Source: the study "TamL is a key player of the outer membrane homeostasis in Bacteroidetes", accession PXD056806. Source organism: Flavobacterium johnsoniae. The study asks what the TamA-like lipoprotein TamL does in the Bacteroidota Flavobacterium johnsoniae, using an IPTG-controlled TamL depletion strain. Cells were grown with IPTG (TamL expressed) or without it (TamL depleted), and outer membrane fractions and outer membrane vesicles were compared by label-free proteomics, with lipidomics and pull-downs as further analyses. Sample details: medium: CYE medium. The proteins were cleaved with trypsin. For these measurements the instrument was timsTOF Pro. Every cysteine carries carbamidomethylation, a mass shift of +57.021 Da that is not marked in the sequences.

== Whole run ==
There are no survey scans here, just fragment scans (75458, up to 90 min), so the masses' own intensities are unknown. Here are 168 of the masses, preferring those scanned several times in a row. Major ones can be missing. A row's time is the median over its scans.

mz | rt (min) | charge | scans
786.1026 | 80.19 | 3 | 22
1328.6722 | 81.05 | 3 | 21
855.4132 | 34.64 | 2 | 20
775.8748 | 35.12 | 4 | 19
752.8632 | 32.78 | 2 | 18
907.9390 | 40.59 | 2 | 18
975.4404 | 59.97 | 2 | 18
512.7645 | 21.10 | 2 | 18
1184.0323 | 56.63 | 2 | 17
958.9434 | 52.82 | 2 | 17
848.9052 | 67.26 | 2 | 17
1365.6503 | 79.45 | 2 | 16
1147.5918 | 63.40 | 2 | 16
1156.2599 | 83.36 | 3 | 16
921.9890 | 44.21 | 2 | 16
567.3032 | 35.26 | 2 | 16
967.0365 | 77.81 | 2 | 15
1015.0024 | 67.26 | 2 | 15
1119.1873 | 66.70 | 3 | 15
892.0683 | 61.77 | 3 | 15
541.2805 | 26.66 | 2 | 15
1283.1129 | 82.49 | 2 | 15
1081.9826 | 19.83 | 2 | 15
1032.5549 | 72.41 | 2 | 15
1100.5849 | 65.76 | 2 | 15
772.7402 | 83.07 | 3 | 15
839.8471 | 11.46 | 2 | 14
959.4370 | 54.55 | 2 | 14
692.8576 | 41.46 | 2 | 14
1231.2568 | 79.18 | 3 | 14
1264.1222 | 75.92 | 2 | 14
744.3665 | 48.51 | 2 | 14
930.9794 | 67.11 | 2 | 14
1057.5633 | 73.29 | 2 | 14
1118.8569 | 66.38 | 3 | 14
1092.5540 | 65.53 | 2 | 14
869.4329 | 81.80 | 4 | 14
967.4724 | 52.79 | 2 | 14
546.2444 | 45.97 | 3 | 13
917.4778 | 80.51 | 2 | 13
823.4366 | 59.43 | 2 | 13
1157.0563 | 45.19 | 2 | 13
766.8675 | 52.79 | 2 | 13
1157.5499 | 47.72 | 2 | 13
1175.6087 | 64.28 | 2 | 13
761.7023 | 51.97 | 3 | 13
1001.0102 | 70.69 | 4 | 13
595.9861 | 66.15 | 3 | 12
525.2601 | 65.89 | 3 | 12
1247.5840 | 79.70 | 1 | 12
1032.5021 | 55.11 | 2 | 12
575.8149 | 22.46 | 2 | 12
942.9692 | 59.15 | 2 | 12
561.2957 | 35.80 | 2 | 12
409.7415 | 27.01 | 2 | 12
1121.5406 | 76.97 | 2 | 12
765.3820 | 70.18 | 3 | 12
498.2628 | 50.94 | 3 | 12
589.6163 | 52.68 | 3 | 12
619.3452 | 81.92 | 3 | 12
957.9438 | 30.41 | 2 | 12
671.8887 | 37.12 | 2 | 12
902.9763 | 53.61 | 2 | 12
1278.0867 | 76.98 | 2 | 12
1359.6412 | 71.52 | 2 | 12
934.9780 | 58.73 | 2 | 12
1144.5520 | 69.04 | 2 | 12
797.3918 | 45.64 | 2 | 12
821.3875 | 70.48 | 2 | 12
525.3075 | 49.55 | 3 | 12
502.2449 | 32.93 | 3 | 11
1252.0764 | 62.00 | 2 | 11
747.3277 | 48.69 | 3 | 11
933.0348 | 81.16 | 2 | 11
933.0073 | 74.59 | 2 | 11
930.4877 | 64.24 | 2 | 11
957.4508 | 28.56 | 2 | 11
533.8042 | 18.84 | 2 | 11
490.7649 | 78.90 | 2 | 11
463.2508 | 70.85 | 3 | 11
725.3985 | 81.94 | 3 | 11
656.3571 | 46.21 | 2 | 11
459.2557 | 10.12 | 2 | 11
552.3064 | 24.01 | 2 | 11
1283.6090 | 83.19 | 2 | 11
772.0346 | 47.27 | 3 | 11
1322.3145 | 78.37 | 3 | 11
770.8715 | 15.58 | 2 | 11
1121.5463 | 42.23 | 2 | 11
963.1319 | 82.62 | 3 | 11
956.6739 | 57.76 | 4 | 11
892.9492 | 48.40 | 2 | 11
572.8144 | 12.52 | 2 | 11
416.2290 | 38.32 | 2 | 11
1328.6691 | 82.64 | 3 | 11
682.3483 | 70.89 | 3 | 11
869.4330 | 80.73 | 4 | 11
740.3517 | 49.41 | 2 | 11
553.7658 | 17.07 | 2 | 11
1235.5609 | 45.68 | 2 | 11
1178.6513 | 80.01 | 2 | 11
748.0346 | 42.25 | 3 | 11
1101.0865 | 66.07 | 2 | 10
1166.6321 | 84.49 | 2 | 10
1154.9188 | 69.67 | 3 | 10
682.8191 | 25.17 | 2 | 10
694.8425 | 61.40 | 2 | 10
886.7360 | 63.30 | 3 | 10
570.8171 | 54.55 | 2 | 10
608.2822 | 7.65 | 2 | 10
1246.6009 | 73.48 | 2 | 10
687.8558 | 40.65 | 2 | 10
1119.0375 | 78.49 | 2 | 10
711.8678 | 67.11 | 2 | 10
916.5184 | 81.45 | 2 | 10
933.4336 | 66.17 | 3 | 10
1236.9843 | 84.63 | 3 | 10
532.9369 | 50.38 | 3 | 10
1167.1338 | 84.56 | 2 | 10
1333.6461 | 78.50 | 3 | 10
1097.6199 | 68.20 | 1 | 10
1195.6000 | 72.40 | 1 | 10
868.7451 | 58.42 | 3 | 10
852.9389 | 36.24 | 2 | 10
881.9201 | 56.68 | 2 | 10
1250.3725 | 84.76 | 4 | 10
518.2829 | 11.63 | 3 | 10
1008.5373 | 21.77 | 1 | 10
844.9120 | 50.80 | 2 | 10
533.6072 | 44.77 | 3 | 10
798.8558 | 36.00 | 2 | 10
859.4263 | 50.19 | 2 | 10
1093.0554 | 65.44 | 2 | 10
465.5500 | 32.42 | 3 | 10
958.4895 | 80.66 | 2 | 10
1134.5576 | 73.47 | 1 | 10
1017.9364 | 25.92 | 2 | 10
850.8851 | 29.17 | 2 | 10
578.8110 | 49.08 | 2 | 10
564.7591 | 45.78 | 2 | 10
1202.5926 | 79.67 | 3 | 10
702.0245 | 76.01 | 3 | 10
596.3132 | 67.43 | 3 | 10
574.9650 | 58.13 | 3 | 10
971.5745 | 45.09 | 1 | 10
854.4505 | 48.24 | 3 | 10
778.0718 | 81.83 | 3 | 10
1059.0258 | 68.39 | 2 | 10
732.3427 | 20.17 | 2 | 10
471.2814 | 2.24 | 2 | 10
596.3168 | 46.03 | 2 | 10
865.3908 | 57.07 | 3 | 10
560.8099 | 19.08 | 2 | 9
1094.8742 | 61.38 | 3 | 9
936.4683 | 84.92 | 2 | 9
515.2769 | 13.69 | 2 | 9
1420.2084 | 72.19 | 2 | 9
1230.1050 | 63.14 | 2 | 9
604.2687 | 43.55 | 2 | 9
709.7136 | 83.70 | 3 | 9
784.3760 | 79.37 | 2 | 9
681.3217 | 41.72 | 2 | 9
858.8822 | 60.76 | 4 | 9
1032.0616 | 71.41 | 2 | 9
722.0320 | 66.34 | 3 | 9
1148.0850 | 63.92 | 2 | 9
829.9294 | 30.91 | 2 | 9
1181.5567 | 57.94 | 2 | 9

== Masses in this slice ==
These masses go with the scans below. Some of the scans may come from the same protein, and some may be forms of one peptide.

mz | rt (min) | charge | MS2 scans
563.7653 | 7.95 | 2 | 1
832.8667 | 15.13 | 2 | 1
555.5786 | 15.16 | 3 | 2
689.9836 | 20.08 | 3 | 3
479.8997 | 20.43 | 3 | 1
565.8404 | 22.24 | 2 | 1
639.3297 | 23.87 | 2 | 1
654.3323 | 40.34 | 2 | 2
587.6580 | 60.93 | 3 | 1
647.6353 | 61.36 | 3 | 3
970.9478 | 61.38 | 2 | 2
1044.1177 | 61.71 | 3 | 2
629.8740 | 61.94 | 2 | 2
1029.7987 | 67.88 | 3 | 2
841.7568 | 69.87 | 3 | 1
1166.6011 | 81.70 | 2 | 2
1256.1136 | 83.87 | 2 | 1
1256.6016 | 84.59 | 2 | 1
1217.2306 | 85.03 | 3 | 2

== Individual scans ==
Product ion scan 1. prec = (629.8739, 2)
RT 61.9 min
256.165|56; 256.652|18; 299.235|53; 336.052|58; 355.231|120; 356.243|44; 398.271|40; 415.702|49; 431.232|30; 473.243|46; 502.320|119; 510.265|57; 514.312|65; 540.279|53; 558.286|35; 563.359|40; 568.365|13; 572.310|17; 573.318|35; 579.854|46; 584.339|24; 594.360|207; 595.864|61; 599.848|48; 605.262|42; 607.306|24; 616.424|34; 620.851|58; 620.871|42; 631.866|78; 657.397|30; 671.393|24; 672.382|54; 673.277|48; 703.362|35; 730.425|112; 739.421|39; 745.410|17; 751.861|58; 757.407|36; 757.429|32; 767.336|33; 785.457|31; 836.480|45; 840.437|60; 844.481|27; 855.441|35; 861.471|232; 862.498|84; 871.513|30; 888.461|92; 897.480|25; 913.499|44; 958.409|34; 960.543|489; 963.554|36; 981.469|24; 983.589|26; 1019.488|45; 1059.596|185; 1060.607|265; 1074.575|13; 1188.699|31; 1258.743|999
Proposed peptide: AKVVMDLLIEK (0.99)
Peak assignments: 502.320 [y4] | 730.425 [y6] | 861.471 [y7] | 431.232 [y7++] | 960.543 [y8] | 1059.596 [y9] | 594.360 [y10++] | 398.271 [b4] | 757.429 [b7] | 983.589 [b9] | 256.652 [b5-NH3++] | 739.421 [b7-H2O] | 620.871 [p-H2O++] | 1258.743 [p] | 473.243 [internal MDLL]

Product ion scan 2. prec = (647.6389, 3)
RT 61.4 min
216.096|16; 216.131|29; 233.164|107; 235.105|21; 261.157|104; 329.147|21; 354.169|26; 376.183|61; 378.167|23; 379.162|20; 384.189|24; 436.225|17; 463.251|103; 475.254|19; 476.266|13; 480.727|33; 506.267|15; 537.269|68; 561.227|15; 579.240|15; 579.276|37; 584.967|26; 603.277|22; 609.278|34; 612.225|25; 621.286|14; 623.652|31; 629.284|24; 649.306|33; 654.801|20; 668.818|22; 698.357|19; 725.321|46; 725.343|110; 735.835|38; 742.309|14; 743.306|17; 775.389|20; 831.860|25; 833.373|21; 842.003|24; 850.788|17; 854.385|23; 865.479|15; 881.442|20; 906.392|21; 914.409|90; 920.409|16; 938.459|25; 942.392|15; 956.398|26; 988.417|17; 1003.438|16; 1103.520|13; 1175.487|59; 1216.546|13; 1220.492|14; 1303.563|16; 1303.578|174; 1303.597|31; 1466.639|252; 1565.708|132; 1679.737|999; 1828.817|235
Proposed peptide: LFDVYKDGYDFDTQSK (0.99)
Peak assignments: 463.251 [y4] | 725.343 [y6] | 1003.438 [y8] | 1175.487 [y10] | 1303.578 [y11] | 1466.639 [y12] | 1565.708 [y13] | 914.409 [y15++] | 261.157 [b2] | 376.183 [b3] | 475.254 [b4] | 881.442 [b7] | 938.459 [b8] | 1216.546 [b10] | 854.385 [b14++] | 216.131 [y2-H2O] | 354.169 [y6-H2O++] | 579.240 [y10-H2O++] | 725.321 [y12-NH3++] | 831.860 [y14-H2O++] | 233.164 [a2] | 216.096 [internal QS] | 378.167 [internal DVY]

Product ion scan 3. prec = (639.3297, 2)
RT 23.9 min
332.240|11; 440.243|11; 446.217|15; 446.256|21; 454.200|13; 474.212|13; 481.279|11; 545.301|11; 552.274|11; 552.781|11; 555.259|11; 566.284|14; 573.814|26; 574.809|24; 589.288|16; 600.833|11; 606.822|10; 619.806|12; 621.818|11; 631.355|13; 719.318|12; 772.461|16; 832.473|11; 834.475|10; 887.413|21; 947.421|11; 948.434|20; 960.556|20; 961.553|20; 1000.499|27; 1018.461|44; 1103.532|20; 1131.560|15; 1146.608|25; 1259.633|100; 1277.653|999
Proposed peptide: MGETSGRLDAIK (0.90)
Peak assignments: 446.256 [y4] | 772.461 [y7] | 960.556 [y9] | 545.301 [y10++] | 1146.608 [y11] | 573.814 [y11++] | 719.318 [b7] | 947.421 [b9] | 474.212 [b9++] | 1018.461 [b10] | 1131.560 [b11] | 566.284 [b11++] | 1277.653 [p] | 961.553 [y9 M+1]

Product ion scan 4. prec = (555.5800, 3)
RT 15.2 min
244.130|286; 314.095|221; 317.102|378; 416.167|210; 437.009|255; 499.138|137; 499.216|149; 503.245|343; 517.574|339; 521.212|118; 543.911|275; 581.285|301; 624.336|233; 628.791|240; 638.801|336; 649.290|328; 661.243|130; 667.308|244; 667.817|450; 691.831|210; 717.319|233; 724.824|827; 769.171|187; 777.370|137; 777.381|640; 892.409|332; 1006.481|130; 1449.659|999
Proposed peptide: DTDGDGVIDKQDACR (0.99)
Peak assignments: 521.212 [y4] | 777.370 [y6] | 892.409 [y7] | 503.245 [y8++] | 581.285 [y10++] | 638.801 [y11++] | 667.308 [y12++] | 724.824 [y13++] | 314.095 [b3-H2O]

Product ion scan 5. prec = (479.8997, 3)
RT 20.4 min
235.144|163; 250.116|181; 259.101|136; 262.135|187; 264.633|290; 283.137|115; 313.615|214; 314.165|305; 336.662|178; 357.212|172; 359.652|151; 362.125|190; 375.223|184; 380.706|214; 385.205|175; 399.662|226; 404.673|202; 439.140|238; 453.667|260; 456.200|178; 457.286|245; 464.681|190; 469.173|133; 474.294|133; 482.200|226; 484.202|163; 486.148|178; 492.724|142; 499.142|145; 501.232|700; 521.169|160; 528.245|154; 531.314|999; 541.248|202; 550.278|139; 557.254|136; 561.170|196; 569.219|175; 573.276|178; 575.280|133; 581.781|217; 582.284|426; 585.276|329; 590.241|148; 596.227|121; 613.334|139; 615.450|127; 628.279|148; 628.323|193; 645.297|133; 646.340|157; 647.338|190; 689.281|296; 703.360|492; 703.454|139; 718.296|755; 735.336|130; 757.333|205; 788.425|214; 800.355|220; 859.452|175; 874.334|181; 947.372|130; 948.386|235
Proposed peptide: QFKDTDGDGVIDK (0.99)
Peak assignments: 262.135 [y2] | 375.223 [y3] | 474.294 [y4] | 531.314 [y5] | 646.340 [y6] | 703.360 [y7] | 581.781 [y11++] | 735.336 [b6] | 357.212 [y3-H2O] | 628.323 [y6-H2O] | 718.296 [b6-NH3] | 359.652 [b6-NH3++] | 947.372 [b9-NH3] | 385.205 [internal DGVI]

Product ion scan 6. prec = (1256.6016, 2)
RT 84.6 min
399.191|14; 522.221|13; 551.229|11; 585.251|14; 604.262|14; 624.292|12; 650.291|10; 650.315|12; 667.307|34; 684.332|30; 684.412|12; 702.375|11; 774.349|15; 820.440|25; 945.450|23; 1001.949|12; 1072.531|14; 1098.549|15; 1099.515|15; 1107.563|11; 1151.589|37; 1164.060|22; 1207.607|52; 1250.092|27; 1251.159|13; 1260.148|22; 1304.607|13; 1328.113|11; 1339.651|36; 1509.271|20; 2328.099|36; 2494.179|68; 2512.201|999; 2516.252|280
Proposed peptide: NANN[+0.9840]GLVNFDIMGPSFMFNIAPK (0.75); NAN[+0.9840]NGLVNFDIMGPSFMFNIAPK (0.15)
The peaks do not settle the modification site.
Peak assignments under the best match: 820.440 [y7] | 1151.589 [y10] | 1339.651 [y12] | 1164.060 [y21++] | 684.332 [b7] | 945.450 [b9] | 1304.607 [b12] | 1098.549 [y20-NH3++] | 667.307 [b7-NH3] | 2512.201 [p]

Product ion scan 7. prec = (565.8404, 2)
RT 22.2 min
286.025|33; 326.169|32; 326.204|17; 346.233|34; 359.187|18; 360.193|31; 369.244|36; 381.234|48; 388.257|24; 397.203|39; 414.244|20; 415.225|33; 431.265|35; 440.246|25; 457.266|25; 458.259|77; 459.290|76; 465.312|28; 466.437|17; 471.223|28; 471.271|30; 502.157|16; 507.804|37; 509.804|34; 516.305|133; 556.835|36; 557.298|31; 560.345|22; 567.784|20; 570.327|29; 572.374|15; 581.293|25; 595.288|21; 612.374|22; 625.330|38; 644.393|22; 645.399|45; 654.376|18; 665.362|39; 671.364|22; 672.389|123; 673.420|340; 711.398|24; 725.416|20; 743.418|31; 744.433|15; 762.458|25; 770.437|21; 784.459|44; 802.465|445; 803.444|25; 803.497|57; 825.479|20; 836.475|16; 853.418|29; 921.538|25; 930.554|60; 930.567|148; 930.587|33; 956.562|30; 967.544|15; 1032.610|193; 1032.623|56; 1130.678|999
Proposed peptide: VTKETLAQLK (0.99)
Peak assignments: 388.257 [y3] | 459.290 [y4] | 572.374 [y5] | 673.420 [y6] | 802.465 [y7] | 930.567 [y8] | 516.305 [y9++] | 458.259 [b4] | 672.389 [b6] | 743.418 [b7] | 784.459 [y7-H2O] | 457.266 [y8-NH3++] | 440.246 [b4-H2O] | 654.376 [b6-H2O] | 725.416 [b7-H2O] | 967.544 [b9-NH3] | 644.393 [a6] | 556.835 [p-H2O++] | 1130.678 [p]

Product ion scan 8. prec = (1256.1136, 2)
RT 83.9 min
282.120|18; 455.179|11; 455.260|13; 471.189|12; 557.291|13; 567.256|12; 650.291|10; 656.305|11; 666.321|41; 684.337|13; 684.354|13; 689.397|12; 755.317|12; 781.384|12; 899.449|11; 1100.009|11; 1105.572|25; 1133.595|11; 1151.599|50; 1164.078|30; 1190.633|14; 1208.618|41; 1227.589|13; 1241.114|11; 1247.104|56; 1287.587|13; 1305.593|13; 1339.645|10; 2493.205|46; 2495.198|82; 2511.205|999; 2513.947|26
Proposed peptide: NANNGLVNFDIMGPSFMFNIAPK (0.60); something unlisted (0.40)
Peak assignments: 689.397 [y6] | 1151.599 [y10] | 1208.618 [y11] | 1339.645 [y12] | 471.189 [b5] | 1133.595 [y10-H2O] | 282.120 [b3-H2O] | 567.256 [b6-NH3] | 666.321 [b7-NH3] | 1247.104 [p-H2O++] | 2511.205 [p]

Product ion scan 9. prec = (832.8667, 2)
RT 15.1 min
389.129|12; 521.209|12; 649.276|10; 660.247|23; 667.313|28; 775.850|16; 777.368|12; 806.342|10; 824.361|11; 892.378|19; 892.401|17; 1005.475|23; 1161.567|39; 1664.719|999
The same neutral mass as scan 4, in a different charge state and at about the same time. The peaks in common include that scan's y4, y6, y7 and y12++.
Proposed peptide: DTDGDGVIDKQDACR (0.99)
Peak assignments: 521.209 [y4] | 649.276 [y5] | 777.368 [y6] | 892.401 [y7] | 1005.475 [y8] | 1161.567 [y10] | 667.313 [y12++] | 389.129 [b4] | 660.247 [b7] | 824.361 [p-NH3++] | 1664.719 [p]

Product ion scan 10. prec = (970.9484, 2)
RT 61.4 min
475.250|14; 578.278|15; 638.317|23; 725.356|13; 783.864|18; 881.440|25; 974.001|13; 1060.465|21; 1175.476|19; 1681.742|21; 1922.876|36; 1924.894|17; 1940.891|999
The same neutral mass as scan 2, in a different charge state and at about the same time. Recurring here: that scan's b4, b7, y6 and y10.
Proposed peptide: LFDVYKDGYDFDTQSK (0.90)
Peak assignments: 578.278 [y5] | 725.356 [y6] | 1060.465 [y9] | 1175.476 [y10] | 475.250 [b4] | 638.317 [b5] | 881.440 [b7] | 1940.891 [p]

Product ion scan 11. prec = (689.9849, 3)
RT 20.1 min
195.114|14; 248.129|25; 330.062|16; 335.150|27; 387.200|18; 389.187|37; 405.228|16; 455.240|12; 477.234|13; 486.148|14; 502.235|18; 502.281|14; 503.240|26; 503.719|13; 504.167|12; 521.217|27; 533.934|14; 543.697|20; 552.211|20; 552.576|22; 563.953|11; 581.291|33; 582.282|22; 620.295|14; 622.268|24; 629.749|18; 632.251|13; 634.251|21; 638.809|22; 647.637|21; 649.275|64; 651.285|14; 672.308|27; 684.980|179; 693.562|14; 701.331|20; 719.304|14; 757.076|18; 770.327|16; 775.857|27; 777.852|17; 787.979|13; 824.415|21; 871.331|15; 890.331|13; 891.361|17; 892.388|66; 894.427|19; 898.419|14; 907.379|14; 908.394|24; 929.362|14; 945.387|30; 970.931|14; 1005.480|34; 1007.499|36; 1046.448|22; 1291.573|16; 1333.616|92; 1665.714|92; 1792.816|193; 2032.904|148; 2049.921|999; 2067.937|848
Against scan 9, this peptide measures about 403.21 Da heavier. Recurring here: that scan's y4, y5, y7 and y8.
Proposed peptide: QFKDTDGDGVIDKQDACR (0.99)
Peak assignments: 335.150 [y2] | 521.217 [y4] | 649.275 [y5] | 389.187 [y6++] | 892.388 [y7] | 1005.480 [y8] | 503.240 [y8++] | 581.291 [y10++] | 638.809 [y11++] | 1333.616 [y12] | 1792.816 [y16] | 620.295 [b5] | 907.379 [b8] | 1291.573 [b12] | 632.251 [y5-NH3] | 387.200 [b3-NH3] | 502.235 [b4-NH3] | 1046.448 [b10-NH3] | 701.331 [b13-H2O++] | 2067.937 [p]

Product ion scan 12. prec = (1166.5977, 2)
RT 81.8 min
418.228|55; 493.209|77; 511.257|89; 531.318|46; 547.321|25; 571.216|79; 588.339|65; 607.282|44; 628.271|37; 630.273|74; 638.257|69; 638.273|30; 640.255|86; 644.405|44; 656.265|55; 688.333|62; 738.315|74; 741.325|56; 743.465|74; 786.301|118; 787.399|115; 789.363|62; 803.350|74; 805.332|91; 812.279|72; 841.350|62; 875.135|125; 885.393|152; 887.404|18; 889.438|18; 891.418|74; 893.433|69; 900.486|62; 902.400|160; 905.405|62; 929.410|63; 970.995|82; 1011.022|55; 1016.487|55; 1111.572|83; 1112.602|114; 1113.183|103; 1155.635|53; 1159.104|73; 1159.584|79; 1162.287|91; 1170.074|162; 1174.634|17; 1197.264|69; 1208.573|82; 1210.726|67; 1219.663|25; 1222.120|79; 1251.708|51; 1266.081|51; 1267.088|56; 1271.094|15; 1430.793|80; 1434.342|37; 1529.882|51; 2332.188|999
Proposed peptide: NYNTYFVPENAYLVIIGDVK (0.90)
Peak assignments: 418.228 [y4] | 531.318 [y5] | 644.405 [y6] | 743.465 [y7] | 1430.793 [y13] | 1529.882 [y14] | 493.209 [b4] | 656.265 [b5] | 803.350 [b6] | 902.400 [b7] | 638.257 [b5-H2O] | 786.301 [b6-NH3] | 885.393 [b7-NH3] | 628.271 [a5] | 2332.188 [p] | 511.257 [internal TYFV] | 688.333 [internal PENAYL]

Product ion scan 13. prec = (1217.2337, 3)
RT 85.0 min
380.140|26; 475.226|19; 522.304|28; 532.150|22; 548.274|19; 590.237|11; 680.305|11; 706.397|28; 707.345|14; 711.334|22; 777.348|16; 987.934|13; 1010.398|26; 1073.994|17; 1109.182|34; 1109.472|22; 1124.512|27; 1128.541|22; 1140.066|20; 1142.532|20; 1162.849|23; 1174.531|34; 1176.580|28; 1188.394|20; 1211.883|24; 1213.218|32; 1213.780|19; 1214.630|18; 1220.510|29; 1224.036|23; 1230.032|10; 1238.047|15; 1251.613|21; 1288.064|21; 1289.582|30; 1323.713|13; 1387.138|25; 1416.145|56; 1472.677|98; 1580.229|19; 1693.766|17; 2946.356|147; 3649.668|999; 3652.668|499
Proposed peptide: IDTYNVNGVVTQQMIDDADDLYEFLNDHYTK (0.60); something unlisted (0.40)
Peak assignments: 548.274 [y4] | 777.348 [y6] | 1109.472 [y18++] | 1288.064 [y21++] | 1387.138 [y23++] | 1472.677 [y25++] | 1176.580 [b11] | 475.226 [b4-H2O] | 590.237 [b5-NH3]

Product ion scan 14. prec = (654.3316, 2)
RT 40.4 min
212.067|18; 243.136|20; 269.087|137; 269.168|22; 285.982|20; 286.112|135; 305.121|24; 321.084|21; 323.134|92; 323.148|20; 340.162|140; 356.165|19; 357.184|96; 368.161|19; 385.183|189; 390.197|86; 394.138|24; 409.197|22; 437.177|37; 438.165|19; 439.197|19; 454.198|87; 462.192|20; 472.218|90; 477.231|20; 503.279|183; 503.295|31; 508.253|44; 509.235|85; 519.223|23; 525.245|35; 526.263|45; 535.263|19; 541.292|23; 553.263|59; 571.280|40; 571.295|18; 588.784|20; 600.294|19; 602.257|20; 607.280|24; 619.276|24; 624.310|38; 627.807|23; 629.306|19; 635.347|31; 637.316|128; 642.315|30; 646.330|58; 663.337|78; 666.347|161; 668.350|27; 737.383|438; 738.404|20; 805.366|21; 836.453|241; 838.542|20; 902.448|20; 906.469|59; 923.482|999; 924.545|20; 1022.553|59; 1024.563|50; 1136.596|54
Proposed peptide: GNNVSVAYLENK (0.99)
Peak assignments: 390.197 [y3] | 503.279 [y4] | 666.347 [y5] | 737.383 [y6] | 836.453 [y7] | 923.482 [y8] | 1022.553 [y9] | 1136.596 [y10] | 286.112 [b3] | 385.183 [b4] | 472.218 [b5] | 571.280 [b6] | 642.315 [b7] | 906.469 [y8-NH3] | 269.087 [b3-NH3] | 368.161 [b4-NH3] | 624.310 [b7-H2O] | 243.136 [internal LE] | 477.231 [internal AYLE]

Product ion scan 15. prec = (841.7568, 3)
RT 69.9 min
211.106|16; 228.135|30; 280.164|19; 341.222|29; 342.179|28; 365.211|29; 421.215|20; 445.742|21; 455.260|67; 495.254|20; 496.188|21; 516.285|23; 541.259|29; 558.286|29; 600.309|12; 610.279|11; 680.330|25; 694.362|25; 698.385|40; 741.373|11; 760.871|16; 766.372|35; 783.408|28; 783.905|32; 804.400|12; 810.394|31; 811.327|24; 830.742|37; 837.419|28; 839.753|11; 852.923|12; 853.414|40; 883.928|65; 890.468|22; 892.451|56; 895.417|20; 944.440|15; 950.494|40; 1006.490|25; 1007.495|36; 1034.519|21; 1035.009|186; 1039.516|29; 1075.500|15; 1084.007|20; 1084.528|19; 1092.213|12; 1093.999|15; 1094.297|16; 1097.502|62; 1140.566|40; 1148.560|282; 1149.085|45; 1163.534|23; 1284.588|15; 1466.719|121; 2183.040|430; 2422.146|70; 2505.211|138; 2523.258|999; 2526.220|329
Proposed peptide: LNLNGDISMVSENKLNSYGIADR (0.90)
Peak assignments: 694.362 [y6] | 895.417 [y8] | 1466.719 [y13] | 783.408 [y14++] | 892.451 [y16++] | 1006.490 [y18++] | 1035.009 [y19++] | 2183.040 [y20] | 1148.560 [y21++] | 228.135 [b2] | 341.222 [b3] | 455.260 [b4] | 883.928 [y16-NH3++] | 211.106 [b2-NH3] | 495.254 [b5-NH3] | 610.279 [b6-NH3] | 810.394 [b8-NH3] | 1039.516 [b10-H2O] | 2523.258 [p] | 342.179 [internal NLN] | 783.905 [y14++ M+1]

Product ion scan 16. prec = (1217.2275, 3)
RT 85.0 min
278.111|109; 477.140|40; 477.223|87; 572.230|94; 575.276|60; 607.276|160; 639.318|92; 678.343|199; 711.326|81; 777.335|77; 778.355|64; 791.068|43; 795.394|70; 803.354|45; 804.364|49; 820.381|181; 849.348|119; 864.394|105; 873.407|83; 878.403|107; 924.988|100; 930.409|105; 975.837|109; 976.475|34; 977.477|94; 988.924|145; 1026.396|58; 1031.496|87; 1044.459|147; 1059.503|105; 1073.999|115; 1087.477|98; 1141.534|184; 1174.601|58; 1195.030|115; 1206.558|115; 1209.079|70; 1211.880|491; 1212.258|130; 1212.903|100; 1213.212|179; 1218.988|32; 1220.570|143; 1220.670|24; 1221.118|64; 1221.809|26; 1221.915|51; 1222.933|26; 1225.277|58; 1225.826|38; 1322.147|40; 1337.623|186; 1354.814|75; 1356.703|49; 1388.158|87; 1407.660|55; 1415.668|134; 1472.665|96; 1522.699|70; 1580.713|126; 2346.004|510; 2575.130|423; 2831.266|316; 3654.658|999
Proposed peptide: IDTYNVNGVVTQQMIDDADDLYEFLNDHYTK (0.60); something unlisted (0.40)
Peak assignments: 2346.004 [y19] | 2575.130 [y21] | 1337.623 [y22++] | 1415.668 [y24++] | 1472.665 [y25++] | 607.276 [b5] | 820.381 [b7] | 976.475 [b9] | 873.407 [y7-NH3] | 803.354 [b7-NH3]

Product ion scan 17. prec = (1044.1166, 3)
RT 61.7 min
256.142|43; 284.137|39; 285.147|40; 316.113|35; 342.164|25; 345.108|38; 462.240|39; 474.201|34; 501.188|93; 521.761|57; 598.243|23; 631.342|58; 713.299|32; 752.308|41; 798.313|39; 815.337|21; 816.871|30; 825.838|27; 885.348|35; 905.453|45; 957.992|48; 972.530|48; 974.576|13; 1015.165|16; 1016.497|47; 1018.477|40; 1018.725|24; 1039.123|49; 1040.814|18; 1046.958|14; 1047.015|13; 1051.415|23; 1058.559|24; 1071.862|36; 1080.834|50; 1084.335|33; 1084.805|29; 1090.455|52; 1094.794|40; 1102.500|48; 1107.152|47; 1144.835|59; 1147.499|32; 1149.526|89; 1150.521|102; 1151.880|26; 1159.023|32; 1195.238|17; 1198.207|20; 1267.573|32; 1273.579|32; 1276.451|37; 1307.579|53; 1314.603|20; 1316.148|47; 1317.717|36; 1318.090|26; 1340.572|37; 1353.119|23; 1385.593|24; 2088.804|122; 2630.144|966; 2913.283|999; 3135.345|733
Proposed peptide: GCPWPDTDGDGILDKDDACPNEAGLAENK (0.90)
Peak assignments: 631.342 [y6] | 521.761 [y10++] | 1273.579 [y12] | 752.308 [y14++] | 1159.023 [y22++] | 2630.144 [y25] | 2913.283 [y27] | 501.188 [b4] | 598.243 [b5] | 2088.804 [b19] | 256.142 [internal PW-CO] | 284.137 [internal PW]

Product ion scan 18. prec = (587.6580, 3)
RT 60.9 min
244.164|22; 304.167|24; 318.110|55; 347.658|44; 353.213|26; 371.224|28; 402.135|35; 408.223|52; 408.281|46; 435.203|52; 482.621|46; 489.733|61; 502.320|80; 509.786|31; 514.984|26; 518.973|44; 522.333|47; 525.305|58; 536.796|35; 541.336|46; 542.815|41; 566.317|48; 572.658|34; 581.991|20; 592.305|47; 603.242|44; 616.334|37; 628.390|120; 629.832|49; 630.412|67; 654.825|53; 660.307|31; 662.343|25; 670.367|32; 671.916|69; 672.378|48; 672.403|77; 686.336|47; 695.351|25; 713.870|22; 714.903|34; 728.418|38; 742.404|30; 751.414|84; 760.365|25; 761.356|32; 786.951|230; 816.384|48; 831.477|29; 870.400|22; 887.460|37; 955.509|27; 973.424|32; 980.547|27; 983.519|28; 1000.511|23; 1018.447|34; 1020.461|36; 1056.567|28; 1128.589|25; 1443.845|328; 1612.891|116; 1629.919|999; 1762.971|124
Relative to scan 3, the neutral mass is about 483.31 Da heavier. Shared peaks include scan 3's b10. Moved by the same mass, divided by the ion's charge: that scan's y9 to 1443.845 (y13 here), y10++ to 786.951 (y14++ here), y11 to 1629.919 (y15 here).
Proposed peptide: MGETSGRLDAIKEILK (0.99)
Peak assignments: 502.320 [y4] | 630.412 [y5] | 628.390 [y11++] | 671.916 [y12++] | 1443.845 [y13] | 786.951 [y14++] | 1629.919 [y15] | 318.110 [b3] | 1018.447 [b10] | 1612.891 [y15-NH3] | 686.336 [b13-NH3++] | 581.991 [p-NH3+++] | 371.224 [internal IKE]

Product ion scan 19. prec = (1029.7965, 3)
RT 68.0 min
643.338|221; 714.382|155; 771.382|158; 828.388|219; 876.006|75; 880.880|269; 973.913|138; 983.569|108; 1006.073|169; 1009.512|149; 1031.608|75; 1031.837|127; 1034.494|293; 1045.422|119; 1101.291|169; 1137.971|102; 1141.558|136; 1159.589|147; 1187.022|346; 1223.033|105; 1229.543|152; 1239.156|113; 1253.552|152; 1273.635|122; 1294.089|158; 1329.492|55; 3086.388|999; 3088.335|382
Proposed peptide: GCPWKDSDGDSLLDN[+0.9840]VDACPAVAGPVENK (0.65); something unlisted (0.35)
Peak assignments: 643.338 [y6] | 714.382 [y7] | 1141.558 [y11] | 771.382 [y15++] | 1294.089 [y25++] | 880.880 [b16++] | 973.913 [b18++] | 1137.971 [b21++] | 1223.033 [b23++] | 1034.494 [y20-NH3++] | 1045.422 [b19-NH3++]

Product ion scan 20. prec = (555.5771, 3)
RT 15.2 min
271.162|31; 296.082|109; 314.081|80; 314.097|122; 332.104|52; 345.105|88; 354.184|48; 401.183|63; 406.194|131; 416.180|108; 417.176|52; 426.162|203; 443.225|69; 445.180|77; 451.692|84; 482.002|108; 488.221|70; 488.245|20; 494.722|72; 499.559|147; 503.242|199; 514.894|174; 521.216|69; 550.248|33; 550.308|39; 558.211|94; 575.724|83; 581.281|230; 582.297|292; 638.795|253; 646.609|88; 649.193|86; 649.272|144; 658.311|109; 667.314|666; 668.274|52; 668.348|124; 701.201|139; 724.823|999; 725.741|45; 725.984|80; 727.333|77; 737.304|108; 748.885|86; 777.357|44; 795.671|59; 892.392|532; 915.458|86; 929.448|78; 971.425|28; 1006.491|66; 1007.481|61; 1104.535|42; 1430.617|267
Same precursor as scan 4 and at about the same time. The peaks in common include that scan's y4, y6, y7, y8++, y10++, y11++, y12++ and y13++.
Proposed peptide: DTDGDGVIDKQDACR (0.99)
Peak assignments: 406.194 [y3] | 521.216 [y4] | 649.272 [y5] | 777.357 [y6] | 892.392 [y7] | 503.242 [y8++] | 1104.535 [y9] | 581.281 [y10++] | 638.795 [y11++] | 667.314 [y12++] | 724.823 [y13++] | 332.104 [b3] | 494.722 [y8-NH3++] | 658.311 [y12-H2O++] | 1430.617 [y13-H2O] | 314.097 [b3-H2O] | 737.304 [b14-NH3++] | 345.105 [internal DGDG] | 443.225 [internal KQDA]

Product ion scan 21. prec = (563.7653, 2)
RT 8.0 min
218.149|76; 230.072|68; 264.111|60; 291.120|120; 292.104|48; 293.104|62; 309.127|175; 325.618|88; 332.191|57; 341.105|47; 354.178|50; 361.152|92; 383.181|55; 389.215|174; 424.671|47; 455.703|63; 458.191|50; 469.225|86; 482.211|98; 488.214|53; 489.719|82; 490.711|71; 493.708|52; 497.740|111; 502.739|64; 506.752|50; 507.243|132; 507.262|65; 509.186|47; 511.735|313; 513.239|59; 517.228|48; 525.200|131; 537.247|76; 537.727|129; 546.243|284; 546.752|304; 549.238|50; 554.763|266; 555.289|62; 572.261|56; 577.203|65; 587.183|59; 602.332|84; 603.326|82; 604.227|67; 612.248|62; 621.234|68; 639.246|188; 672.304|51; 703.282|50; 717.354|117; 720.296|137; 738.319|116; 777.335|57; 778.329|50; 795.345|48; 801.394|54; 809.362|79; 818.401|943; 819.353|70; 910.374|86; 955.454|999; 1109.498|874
Proposed peptide: NGHTDNVGNAK (0.99)
Peak assignments: 218.149 [y2] | 332.191 [y3] | 389.215 [y4] | 602.332 [y6] | 717.354 [y7] | 818.401 [y8] | 955.454 [y9] | 506.752 [y10++] | 309.127 [b3] | 525.200 [b5] | 639.246 [b6] | 738.319 [b7] | 795.345 [b8] | 490.711 [b10++] | 469.225 [y9-H2O++] | 497.740 [y10-H2O++] | 291.120 [b3-H2O] | 292.104 [b3-NH3] | 621.234 [b6-H2O] | 720.296 [b7-H2O] | 361.152 [b7-NH3++] | 777.335 [b8-H2O] | 554.763 [p-H2O++]

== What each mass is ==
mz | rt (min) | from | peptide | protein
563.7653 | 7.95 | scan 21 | NGHTDNVGNAK | OmpA/MotB domain protein (A5FHI0)
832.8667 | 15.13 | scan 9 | DTDGDGVIDKQDACR | OmpA/MotB domain protein (A5FHI0)
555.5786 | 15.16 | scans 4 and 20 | DTDGDGVIDKQDACR | OmpA/MotB domain protein (A5FHI0)
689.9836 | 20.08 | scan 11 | QFKDTDGDGVIDKQDACR | OmpA/MotB domain protein (A5FHI0)
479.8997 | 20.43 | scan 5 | QFKDTDGDGVIDK | OmpA/MotB domain protein (A5FHI0)
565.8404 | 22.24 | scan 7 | VTKETLAQLK | OmpA/MotB domain protein (A5FHI0)
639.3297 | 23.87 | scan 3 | MGETSGRLDAIK | OmpA/MotB domain protein (A5FHI0)
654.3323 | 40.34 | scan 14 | GNNVSVAYLENK | OmpA/MotB domain protein (A5FHI0)
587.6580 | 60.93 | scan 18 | MGETSGRLDAIKEILK | OmpA/MotB domain protein (A5FHI0)
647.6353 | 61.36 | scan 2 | LFDVYKDGYDFDTQSK | OmpA/MotB domain protein (A5FHI0)
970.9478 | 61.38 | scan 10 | LFDVYKDGYDFDTQSK | OmpA/MotB domain protein (A5FHI0)
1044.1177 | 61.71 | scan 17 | GCPWPDTDGDGILDKDDACPNEAGLAENK | OmpA/MotB domain protein (A5FHI0)
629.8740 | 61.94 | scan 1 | AKVVMDLLIEK | OmpA/MotB domain protein (A5FHI0)
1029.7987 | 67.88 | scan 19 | GCPWKDSDGDSLLDN[+0.9840]VDACPAVAGPVENK (uncertain) | OmpA/MotB domain protein (A5FHI0), if the peptide is right
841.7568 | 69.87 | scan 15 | LNLNGDISMVSENKLNSYGIADR | OmpA/MotB domain protein (A5FHI0)
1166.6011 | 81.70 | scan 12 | NYNTYFVPENAYLVIIGDVK | Peptidase subfamily M16B-like protein (A5FJP3)
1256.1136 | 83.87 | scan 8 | NANNGLVNFDIMGPSFMFNIAPK (uncertain) | OmpA/MotB domain protein (A5FHI0), if the peptide is right
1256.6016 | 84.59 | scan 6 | NANN[+0.9840]GLVNFDIMGPSFMFNIAPK (site uncertain) | OmpA/MotB domain protein (A5FHI0)
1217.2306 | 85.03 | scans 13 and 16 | IDTYNVNGVVTQQMIDDADDLYEFLNDHYTK (uncertain) | OmpA/MotB domain protein (A5FHI0), if the peptide is right

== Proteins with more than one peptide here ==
- Scans 1, 2, 3, 4, 5, 6, 7, 9, 10, 11, 14, 15, 17, 18, 20 and 21: 13 peptides of OmpA/MotB domain protein (Fjoh_2321, A5FHI0). These scans cover residues 70-85, 90-112, 200-211, 363-385, 455-472, 540-568, 602-611, 631-646, 656-666 and 676-686 of its 727 residues. Scans 8, 13, 16 and 19 may belong here too.